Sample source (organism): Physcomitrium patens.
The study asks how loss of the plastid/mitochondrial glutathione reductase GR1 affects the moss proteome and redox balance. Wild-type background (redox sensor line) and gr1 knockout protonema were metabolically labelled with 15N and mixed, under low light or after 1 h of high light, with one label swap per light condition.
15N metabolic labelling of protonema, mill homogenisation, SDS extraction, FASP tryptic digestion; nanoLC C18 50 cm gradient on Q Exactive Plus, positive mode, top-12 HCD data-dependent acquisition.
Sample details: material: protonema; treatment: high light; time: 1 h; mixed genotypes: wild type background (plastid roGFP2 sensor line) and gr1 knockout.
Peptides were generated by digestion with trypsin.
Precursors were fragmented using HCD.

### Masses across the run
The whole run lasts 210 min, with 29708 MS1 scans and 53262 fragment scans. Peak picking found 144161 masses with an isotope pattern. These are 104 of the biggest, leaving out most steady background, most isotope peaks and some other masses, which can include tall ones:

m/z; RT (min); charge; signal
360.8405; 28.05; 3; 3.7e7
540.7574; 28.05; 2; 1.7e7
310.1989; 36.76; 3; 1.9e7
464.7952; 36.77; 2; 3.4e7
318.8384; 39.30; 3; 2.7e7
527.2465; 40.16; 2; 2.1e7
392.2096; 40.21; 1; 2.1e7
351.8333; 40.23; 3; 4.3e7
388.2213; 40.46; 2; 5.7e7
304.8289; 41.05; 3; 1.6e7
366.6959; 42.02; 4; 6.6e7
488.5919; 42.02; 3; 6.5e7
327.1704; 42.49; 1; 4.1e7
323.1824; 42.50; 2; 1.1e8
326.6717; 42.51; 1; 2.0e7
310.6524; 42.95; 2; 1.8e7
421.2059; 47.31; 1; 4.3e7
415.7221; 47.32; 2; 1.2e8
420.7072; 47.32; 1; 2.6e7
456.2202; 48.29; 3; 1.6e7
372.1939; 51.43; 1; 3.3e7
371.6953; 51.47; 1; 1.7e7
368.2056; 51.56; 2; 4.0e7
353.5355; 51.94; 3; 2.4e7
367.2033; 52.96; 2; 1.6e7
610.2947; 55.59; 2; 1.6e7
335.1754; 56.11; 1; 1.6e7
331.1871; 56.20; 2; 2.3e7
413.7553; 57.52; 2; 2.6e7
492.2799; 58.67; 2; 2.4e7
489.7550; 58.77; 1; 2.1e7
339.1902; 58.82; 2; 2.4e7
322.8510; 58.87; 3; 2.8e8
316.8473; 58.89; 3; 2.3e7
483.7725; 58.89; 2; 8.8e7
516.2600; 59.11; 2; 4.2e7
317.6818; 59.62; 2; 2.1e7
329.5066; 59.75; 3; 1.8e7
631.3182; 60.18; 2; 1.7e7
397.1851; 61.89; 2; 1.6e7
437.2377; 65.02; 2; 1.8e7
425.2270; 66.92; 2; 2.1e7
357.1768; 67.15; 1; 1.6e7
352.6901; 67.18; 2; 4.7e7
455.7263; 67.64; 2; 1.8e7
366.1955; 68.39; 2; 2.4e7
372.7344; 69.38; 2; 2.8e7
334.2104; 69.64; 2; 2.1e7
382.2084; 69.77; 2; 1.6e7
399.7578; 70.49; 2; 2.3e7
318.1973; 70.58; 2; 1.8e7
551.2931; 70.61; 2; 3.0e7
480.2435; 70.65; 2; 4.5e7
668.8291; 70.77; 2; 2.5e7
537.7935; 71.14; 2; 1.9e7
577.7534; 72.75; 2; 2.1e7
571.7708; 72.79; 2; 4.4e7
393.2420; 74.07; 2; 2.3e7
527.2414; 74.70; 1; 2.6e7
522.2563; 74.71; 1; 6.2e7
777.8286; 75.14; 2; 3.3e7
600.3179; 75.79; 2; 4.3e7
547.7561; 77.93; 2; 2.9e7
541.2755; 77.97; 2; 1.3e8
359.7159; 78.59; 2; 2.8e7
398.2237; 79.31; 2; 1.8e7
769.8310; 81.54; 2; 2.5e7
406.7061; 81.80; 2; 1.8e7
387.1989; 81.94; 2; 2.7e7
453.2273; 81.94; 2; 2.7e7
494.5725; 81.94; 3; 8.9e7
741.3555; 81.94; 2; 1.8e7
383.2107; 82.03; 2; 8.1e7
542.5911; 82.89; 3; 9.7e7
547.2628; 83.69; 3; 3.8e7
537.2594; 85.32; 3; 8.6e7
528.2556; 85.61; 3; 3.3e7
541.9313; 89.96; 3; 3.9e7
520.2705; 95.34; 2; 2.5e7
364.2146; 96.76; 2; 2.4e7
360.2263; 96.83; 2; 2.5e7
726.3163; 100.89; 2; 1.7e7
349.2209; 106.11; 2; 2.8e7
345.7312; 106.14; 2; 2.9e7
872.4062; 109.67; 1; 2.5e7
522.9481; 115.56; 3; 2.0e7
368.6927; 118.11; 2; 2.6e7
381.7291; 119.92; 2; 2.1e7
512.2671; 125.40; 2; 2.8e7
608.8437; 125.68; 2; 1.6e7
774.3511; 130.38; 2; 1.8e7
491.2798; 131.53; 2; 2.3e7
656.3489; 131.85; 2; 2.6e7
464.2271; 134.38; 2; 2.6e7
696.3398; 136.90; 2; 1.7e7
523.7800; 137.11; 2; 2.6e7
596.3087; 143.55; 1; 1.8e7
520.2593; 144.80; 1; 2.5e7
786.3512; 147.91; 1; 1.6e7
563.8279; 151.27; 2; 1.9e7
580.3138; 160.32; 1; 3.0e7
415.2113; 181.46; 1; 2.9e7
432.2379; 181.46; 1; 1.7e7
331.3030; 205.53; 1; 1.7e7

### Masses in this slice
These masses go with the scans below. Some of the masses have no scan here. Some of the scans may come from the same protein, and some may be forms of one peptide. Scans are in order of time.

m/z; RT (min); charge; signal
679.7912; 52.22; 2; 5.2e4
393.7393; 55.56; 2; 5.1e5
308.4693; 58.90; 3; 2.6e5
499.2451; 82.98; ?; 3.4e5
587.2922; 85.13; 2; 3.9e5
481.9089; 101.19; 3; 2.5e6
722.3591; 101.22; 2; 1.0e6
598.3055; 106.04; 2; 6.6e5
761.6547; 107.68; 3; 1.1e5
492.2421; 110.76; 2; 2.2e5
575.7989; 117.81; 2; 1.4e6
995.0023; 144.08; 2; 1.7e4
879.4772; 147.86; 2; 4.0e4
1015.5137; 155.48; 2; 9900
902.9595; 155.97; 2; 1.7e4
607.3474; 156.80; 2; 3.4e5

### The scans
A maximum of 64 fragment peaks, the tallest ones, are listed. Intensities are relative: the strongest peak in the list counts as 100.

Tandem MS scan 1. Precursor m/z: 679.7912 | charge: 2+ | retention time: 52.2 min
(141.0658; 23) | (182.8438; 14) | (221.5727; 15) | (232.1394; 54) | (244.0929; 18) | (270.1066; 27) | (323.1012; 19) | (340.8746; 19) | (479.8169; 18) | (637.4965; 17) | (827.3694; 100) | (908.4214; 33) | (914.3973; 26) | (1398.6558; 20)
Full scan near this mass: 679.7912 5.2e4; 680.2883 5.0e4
Proposed sequence: ENNSSPGYYDGR - probable, 90%
Annotated peaks: 232.1394 y2 | 244.0929 b2 | 827.3694 y7 | 914.3973 y8

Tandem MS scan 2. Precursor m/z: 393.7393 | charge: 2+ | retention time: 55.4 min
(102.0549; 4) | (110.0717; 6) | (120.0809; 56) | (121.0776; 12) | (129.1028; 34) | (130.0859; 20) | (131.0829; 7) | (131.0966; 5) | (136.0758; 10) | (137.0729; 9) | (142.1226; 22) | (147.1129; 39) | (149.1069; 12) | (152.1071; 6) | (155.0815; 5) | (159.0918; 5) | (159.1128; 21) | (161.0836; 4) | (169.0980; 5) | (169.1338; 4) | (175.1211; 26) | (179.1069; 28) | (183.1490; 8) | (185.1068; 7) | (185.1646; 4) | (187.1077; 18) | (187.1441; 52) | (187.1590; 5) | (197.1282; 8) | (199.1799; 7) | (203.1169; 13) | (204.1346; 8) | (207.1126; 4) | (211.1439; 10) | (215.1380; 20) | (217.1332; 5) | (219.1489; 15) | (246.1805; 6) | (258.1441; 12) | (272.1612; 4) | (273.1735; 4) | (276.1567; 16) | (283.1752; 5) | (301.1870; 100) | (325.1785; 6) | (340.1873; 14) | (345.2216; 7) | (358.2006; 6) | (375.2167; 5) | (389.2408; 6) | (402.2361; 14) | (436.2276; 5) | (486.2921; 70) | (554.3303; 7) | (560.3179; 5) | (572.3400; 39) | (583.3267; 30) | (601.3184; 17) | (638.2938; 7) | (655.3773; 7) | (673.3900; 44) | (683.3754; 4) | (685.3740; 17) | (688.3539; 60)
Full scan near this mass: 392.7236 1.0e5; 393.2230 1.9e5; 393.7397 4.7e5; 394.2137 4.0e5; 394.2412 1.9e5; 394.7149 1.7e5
Proposed sequence: ITGLTPGK - secure, 99%
Annotated peaks: 129.1028 y1-H2O | 130.0859 y1-NH3 | 147.1129 y1 | 155.0815 int(PG) | 187.1077 y2-NH3 | 187.1441 a2 | 197.1282 b2-H2O | 204.1346 y2 | 215.1380 b2 | 272.1612 b3 | 283.1752 y3-H2O | 301.1870 y3 | 402.2361 y4 | 486.2921 b5 | 554.3303 y6-H2O | 572.3400 y6 | 655.3773 y7-H2O | 673.3900 y7

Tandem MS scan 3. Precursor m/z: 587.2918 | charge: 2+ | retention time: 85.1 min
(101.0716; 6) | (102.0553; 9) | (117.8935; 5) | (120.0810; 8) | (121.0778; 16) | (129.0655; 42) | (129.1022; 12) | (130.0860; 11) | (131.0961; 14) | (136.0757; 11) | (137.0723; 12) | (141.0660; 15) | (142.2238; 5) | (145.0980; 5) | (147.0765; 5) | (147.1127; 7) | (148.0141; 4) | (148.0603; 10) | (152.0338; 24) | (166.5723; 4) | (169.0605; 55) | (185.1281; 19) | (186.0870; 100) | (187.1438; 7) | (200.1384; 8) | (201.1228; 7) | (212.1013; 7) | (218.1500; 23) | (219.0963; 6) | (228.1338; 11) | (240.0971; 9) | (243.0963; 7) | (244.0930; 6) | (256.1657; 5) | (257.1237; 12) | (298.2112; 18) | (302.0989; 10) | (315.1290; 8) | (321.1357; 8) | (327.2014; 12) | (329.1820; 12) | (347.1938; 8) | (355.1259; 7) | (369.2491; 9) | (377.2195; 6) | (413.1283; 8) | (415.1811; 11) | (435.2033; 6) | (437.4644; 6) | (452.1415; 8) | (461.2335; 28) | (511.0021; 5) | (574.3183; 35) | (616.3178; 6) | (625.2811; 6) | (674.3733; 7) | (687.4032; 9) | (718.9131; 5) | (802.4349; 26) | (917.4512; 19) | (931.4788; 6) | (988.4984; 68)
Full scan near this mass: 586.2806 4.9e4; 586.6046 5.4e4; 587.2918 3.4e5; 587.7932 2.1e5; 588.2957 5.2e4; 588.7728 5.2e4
Proposed sequence: GQADDIINEAK - secure, 99%
Annotated peaks: 101.0716 imm. Q | 102.0553 imm. E | 129.1022 y1-H2O | 130.0860 y1-NH3 | 147.1127 y1 | 169.0605 b2-NH3 | 186.0870 b2 | 200.1384 y2-H2O | 201.1228 y2-NH3 | 218.1500 y2 | 228.1338 int(IN) | 240.0971 b3-NH3 | 244.0930 int(NE) | 257.1237 b3 | 302.0989 int(ADD) | 315.1290 int(QAD) | 329.1820 y3-H2O | 347.1938 y3 | 355.1259 b4-NH3 | 415.1811 int(ADDI) | 461.2335 y4 | 574.3183 y5 | 687.4032 y6 | 802.4349 y7 | 917.4512 y8 | 988.4984 y9

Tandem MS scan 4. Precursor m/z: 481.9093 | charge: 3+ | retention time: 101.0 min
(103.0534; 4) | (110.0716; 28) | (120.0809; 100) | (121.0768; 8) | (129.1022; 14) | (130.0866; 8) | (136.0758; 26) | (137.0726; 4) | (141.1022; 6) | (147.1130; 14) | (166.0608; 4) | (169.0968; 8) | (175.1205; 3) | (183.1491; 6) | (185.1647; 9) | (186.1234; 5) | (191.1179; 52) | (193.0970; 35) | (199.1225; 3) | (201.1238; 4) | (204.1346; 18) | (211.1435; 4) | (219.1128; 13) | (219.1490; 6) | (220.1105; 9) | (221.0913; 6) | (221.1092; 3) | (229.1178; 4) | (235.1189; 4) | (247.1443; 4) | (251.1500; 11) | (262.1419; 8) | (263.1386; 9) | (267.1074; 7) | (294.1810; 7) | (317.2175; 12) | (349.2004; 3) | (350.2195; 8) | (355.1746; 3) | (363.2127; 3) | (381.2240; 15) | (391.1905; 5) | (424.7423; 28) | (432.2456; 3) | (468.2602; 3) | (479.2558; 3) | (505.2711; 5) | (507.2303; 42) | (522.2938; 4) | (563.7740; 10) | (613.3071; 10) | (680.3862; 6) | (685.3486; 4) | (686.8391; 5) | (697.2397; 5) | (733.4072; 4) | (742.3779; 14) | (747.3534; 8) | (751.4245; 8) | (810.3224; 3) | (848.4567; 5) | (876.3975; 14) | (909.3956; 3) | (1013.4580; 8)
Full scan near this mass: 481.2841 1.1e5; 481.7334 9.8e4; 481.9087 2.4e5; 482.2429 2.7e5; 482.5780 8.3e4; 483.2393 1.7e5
Proposed sequence: AFVIHEAEDDLGK - secure, 99%
Annotated peaks: 110.0716 imm. H | 120.0809 imm. F | 129.1022 y1-H2O | 130.0866 y1-NH3 | 147.1130 y1 | 186.1234 y2-H2O | 191.1179 a2 | 201.1238 int(DL-CO) | 204.1346 y2 | 219.1128 b2 | 219.1490 int(FV-CO) | 229.1178 int(DL) | 247.1443 int(FV) | 251.1500 int(IH) | 267.1074 int(HE) | 317.2175 y3 | 350.2195 int(VIH) | 432.2456 y4 | 507.2303 y9++ | 563.7740 y10++ | 613.3071 y11++ | 686.8391 y12++ | 747.3534 y7 | 876.3975 y8 | 1013.4580 y9
Likely interfering peptide: LPAWIPHK, charge 2, m/z 481.28; its peaks: 211.1435 b2 | 381.2240 y3 | 468.2602 b4 | 680.3862 y5 | 751.4245 y6

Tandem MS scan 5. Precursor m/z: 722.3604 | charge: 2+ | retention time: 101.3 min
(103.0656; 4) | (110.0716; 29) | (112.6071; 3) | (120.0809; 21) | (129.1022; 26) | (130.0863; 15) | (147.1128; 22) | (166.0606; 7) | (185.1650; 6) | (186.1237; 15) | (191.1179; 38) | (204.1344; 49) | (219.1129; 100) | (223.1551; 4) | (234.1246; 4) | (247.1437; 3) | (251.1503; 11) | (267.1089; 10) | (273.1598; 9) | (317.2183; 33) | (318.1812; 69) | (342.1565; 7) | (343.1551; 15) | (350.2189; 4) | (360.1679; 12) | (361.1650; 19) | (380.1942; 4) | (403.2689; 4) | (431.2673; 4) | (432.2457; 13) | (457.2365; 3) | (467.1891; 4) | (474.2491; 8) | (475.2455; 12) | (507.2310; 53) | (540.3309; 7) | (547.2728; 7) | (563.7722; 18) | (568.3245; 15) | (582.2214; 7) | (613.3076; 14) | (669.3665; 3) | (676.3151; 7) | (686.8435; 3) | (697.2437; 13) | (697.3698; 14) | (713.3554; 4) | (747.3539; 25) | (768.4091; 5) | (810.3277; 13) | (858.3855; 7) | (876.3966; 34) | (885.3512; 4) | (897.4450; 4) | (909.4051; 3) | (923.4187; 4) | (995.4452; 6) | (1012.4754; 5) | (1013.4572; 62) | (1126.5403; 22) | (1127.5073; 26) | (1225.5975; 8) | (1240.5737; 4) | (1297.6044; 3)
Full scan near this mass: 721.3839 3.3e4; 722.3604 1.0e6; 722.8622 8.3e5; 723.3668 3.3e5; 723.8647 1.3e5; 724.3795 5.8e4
The same neutral mass as scan 4, in a different charge state and at about the same time. The peaks in common include that scan's y4, y7, y8, y9, y9++, y10++, y11++ and y12++.
Proposed sequence: AFVIHEAEDDLGK - secure, 99%
Annotated peaks: 110.0716 imm. H | 120.0809 imm. F | 129.1022 y1-H2O | 130.0863 y1-NH3 | 147.1128 y1 | 186.1237 y2-H2O | 191.1179 a2 | 204.1344 y2 | 219.1129 b2 | 223.1551 int(IH-CO) | 247.1437 int(FV) | 251.1503 int(IH) | 267.1089 int(HE) | 317.2183 y3 | 318.1812 b3 | 350.2189 int(VIH) | 380.1942 int(IHE) | 403.2689 a4 | 431.2673 b4 | 432.2457 y4 | 467.1891 int(HEAE) | 507.2310 y9++ | 540.3309 a5 | 547.2728 y5 | 563.7722 y10++ | 568.3245 b5 | 613.3076 y11++ | 676.3151 y6 | 686.8435 y12++ | 697.3698 b6 | 713.3554 prec-H2O++ | 747.3539 y7 | 768.4091 b7 | 858.3855 y8-H2O | 876.3966 y8 | 897.4450 b8 | 995.4452 y9-H2O | 1012.4754 b9 | 1013.4572 y9 | 1126.5403 y10 | 1127.5073 b10 | 1225.5975 y11 | 1297.6044 b12

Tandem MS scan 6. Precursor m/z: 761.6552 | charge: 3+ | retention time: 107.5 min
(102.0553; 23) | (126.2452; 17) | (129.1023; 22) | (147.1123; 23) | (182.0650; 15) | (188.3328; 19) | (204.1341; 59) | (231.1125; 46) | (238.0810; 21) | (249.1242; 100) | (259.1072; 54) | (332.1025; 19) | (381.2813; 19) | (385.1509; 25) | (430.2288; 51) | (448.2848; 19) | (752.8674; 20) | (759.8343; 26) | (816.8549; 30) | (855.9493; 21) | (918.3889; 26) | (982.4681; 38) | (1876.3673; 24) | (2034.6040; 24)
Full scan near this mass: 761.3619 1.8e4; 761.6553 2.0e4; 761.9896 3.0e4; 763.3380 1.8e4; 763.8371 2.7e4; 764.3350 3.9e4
Proposed sequence: EFGDTTNGC(+57.02)MSTGPHFNPEGK - probable, 90%
Annotated peaks: 102.0553 a1 | 129.1023 y1-H2O | 147.1123 y1 | 204.1341 y2 | 249.1242 a2 | 259.1072 b2-H2O | 332.1025 int(NGC(+57.02)) | 430.2288 y4 | 759.8343 y14++ | 816.8549 y15++ | 982.4681 y9

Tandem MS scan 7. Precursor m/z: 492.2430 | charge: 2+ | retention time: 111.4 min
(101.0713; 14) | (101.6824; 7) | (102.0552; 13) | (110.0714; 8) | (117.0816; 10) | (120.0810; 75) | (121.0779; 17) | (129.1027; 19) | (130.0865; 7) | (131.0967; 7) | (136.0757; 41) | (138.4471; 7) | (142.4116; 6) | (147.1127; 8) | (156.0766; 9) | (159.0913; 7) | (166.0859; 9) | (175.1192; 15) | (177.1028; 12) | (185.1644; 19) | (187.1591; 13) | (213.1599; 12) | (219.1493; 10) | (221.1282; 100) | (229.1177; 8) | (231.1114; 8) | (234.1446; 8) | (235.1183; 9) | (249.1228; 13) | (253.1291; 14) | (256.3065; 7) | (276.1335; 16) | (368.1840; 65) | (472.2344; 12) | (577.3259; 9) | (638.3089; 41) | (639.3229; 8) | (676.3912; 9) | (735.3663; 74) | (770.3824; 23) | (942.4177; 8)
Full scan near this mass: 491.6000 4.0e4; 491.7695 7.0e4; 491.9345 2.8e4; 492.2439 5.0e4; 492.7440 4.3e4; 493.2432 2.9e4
Proposed sequence: TFPGC(+57.02)FVR - probable, 90%
Annotated peaks: 120.0810 imm. F | 175.1192 y1 | 221.1282 a2 | 231.1114 b2-H2O | 249.1228 b2 | 368.1840 y6++ | 638.3089 y5 | 735.3663 y6

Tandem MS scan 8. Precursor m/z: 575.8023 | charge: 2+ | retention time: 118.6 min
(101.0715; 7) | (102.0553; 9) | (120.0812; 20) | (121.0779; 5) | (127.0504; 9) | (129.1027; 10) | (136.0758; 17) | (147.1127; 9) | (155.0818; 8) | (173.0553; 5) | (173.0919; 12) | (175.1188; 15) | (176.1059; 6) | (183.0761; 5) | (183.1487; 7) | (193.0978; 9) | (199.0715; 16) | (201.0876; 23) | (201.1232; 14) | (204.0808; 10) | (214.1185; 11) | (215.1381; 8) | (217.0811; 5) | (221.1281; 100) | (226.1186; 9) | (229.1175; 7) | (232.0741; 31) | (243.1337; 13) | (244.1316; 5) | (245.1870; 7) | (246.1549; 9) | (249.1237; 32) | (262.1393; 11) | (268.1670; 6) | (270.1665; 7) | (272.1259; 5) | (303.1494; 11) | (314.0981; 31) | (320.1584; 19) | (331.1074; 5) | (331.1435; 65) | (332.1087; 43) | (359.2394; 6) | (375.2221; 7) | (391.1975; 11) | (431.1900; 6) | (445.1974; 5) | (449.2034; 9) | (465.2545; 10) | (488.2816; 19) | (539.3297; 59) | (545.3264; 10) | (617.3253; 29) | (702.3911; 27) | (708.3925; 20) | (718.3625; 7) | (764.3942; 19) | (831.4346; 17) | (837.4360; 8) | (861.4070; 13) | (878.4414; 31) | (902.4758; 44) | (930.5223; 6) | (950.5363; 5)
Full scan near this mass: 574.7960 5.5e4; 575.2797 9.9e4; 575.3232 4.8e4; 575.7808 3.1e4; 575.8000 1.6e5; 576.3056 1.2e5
Proposed sequence: EALEYGIIDK - probable, 90%
Annotated peaks: 102.0553 a1 | 129.1027 y1-H2O | 136.0758 imm. Y | 147.1127 y1 | 173.0919 a2 | 183.0761 b2-H2O | 201.0876 b2 | 244.1316 y2-H2O | 262.1393 y2 | 375.2221 y3 | 545.3264 y5 | 708.3925 y6 | 837.4360 y7
Likely interfering peptide: GDVNFEELAR, charge 2, m/z 575.28; its peaks: 173.0553 b2 | 175.1188 y1 | 246.1549 y2 | 272.1259 b3 | 359.2394 y3 | 488.2816 y4 | 617.3253 y5 | 764.3942 y6 | 878.4414 y7

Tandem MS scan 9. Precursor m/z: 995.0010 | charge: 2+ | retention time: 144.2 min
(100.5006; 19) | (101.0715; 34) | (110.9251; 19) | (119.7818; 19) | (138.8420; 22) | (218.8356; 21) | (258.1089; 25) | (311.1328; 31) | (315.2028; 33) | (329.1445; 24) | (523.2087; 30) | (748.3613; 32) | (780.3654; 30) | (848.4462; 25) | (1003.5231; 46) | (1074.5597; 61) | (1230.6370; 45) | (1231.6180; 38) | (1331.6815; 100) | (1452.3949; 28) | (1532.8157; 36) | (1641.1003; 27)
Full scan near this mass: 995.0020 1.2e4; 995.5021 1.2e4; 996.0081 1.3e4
Proposed sequence: EAQETVTGVAGVVNEATWK - probable, 90%
Annotated peaks: 101.0715 imm. Q | 258.1089 int(QE) | 311.1328 b3-H2O | 329.1445 b3 | 748.3613 y6 | 1003.5231 y9 | 1074.5597 y10 | 1230.6370 y12 | 1331.6815 y13

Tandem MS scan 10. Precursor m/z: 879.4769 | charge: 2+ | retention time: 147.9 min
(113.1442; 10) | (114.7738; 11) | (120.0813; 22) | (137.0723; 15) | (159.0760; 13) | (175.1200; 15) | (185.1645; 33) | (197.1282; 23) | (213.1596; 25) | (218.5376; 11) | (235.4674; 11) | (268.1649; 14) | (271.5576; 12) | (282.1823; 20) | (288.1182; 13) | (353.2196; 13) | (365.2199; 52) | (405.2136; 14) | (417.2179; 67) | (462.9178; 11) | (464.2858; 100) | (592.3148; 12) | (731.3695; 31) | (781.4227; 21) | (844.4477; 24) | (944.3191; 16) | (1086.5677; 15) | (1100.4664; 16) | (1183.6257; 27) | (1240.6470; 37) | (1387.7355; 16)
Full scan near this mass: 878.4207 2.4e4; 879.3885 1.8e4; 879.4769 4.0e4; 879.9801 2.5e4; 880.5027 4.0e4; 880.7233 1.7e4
Proposed sequence: VISAFGPEIIGQNVEGK - probable, 90%
Annotated peaks: 120.0813 imm. F | 185.1645 a2 | 213.1596 b2 | 282.1823 b3-H2O | 353.2196 b4-H2O | 592.3148 y11++ | 731.3695 y7 | 844.4477 y8 | 1086.5677 y10 | 1183.6257 y11 | 1240.6470 y12 | 1387.7355 y13

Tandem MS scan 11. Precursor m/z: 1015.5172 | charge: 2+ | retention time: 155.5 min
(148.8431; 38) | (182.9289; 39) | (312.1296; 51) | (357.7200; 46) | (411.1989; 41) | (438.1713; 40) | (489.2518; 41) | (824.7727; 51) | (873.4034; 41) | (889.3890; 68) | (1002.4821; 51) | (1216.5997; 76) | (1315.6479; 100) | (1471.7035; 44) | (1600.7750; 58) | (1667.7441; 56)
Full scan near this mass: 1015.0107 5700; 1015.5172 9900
Proposed sequence: GNASVEGVVTLLQEDDGPTK as its M+1 isotope - probable, 90%
Annotated peaks: 312.1296 b4-H2O | 411.1989 b5-H2O | 889.3890 y8 | 1002.4821 y9 | 1216.5997 y11 | 1315.6479 y12 | 1600.7750 y15 | 1667.7441 b17-NH3

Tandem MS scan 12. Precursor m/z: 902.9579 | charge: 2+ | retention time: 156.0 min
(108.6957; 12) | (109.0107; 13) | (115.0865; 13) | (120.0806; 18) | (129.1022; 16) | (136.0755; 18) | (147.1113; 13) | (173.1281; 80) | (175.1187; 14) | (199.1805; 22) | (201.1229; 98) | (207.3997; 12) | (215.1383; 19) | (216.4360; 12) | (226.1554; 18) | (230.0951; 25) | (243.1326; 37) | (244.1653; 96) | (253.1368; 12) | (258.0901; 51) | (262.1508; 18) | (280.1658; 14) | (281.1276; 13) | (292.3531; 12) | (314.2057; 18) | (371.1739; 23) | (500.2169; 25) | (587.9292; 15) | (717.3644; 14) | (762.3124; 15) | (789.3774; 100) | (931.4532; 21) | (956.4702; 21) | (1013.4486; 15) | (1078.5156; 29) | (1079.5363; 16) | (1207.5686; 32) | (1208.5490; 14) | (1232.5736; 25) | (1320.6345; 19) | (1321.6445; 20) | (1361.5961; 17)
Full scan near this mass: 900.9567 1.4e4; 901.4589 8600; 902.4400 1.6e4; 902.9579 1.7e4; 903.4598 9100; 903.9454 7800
Proposed sequence: LIPC(+57.02)LEFDVNANGVSR as its M+1 isotope - secure, 99%
Annotated peaks: 120.0806 imm. F | 175.1187 y1 | 199.1805 a2 | 262.1508 y2 | 371.1739 int(IPC(+57.02)) | 500.2169 int(PC(+57.02)LE) | 717.3644 y7 | 762.3124 int(PC(+57.02)LEFD) | 789.3774 y14++ | 931.4532 y9 | 1078.5156 y10 | 1207.5686 y11 | 1320.6345 y12 | 1321.6445 y12 isotope

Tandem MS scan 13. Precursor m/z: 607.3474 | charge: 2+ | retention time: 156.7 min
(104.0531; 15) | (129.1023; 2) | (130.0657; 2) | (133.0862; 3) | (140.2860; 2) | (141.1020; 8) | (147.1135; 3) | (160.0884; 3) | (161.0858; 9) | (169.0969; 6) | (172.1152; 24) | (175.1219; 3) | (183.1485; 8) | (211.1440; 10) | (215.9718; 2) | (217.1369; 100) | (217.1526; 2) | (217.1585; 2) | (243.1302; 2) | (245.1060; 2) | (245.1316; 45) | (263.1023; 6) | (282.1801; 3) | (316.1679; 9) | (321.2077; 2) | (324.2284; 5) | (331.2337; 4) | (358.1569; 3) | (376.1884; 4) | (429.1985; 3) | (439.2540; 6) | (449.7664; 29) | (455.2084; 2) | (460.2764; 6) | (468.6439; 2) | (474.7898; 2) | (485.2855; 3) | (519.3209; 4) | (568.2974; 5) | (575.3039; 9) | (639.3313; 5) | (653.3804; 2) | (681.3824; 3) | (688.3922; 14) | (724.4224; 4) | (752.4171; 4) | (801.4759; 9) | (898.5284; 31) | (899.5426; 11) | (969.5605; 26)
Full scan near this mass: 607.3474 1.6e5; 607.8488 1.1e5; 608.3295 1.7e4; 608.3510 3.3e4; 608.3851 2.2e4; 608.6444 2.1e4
Proposed sequence: MIAPLIDELAK - uncertain, 50%; MIAPLIDEIAK - uncertain, 50%
The sequence fits with Ile and with Leu.
Annotated peaks for the first candidate: 104.0531 imm. M | 129.1023 y1-H2O | 141.1020 int(AP-CO) | 147.1135 y1 | 169.0969 int(AP) | 183.1485 int(PL-CO) | 211.1440 int(PL) | 217.1369 a2 | 245.1316 b2 | 282.1801 int(IAP) | 316.1679 b3 | 324.2284 int(PLI) | 331.2337 y3 | 429.1985 int(DELA) | 439.2540 int(PLID) | 449.7664 y8++ | 460.2764 y4 | 485.2855 y9++ | 568.2974 int(PLIDE) | 575.3039 y5 | 681.3824 int(PLIDEL) | 688.3922 y6 | 801.4759 y7 | 898.5284 y8 | 969.5605 y9

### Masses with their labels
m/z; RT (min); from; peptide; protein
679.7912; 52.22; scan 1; ENNSSPGYYDGR; a variant or close relative of Ribulose bisphosphate carboxylase small subunit, chloroplastic (A0A2K1IWV2)
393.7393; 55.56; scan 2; ITGLTPGK; Superoxide dismutase [Cu-Zn] (A0A7I4EKD8)
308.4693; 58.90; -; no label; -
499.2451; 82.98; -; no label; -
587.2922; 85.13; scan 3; GQADDIINEAK; ATP-dependent Clp protease proteolytic subunit (A0A7I4AID8)
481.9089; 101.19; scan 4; AFVIHEAEDDLGK; Superoxide dismutase [Cu-Zn] (A0A7I4EKD8)
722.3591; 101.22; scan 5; AFVIHEAEDDLGK; Superoxide dismutase [Cu-Zn] (A0A7I4EKD8)
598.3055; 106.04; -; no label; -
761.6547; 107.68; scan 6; EFGDTTNGC(+57.02)MSTGPHFNPEGK; Superoxide dismutase [Cu-Zn] (A0A7I4EKD8)
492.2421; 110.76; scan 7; TFPGC(+57.02)FVR; Ribulose bisphosphate carboxylase small subunit, chloroplastic (A0A2K1IWV2)
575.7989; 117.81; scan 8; EALEYGIIDK; ATP-dependent Clp protease proteolytic subunit (A0A7I4AID8)
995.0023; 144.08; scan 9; EAQETVTGVAGVVNEATWK; Thioredoxin domain-containing protein (A0A7I4FI41)
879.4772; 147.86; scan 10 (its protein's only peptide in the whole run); VISAFGPEIIGQNVEGK; PsbP C-terminal domain-containing protein (A0A2K1L9J6) (rests on one peptide)
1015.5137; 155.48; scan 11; GNASVEGVVTLLQEDDGPTK as its M+1 isotope; Superoxide dismutase [Cu-Zn] (A0A7I4EKD8)
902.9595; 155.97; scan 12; LIPC(+57.02)LEFDVNANGVSR as its M+1 isotope; Ribulose bisphosphate carboxylase small subunit, chloroplastic (A0A2K1IWV2)
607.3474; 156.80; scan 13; MIAPLIDELAK (I or L uncertain); Thioredoxin domain-containing protein (A0A7I4FI41)

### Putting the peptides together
- Scans 1, 7 and 12: 3 peptides of Ribulose bisphosphate carboxylase small subunit, chloroplastic (LOC112272763, A0A2K1IWV2) or of its close relatives.
- Scans 2, 4, 5, 6 and 11: 4 peptides of Superoxide dismutase [Cu-Zn] (LOC112287048, A0A7I4EKD8). These scans cover residues 63-82, 87-94, 101-121 and 184-196 of its 222 residues.
- Scans 3 and 8: 2 peptides of ATP-dependent Clp protease proteolytic subunit (LOC112289271, A0A7I4AID8). These scans cover residues 218-228 and 266-275 of its 297 residues.
- Scans 9 and 13: 2 peptides of Thioredoxin domain-containing protein (LOC112277313, A0A7I4FI41). These scans cover residues 77-95 and 119-129 of its 191 residues.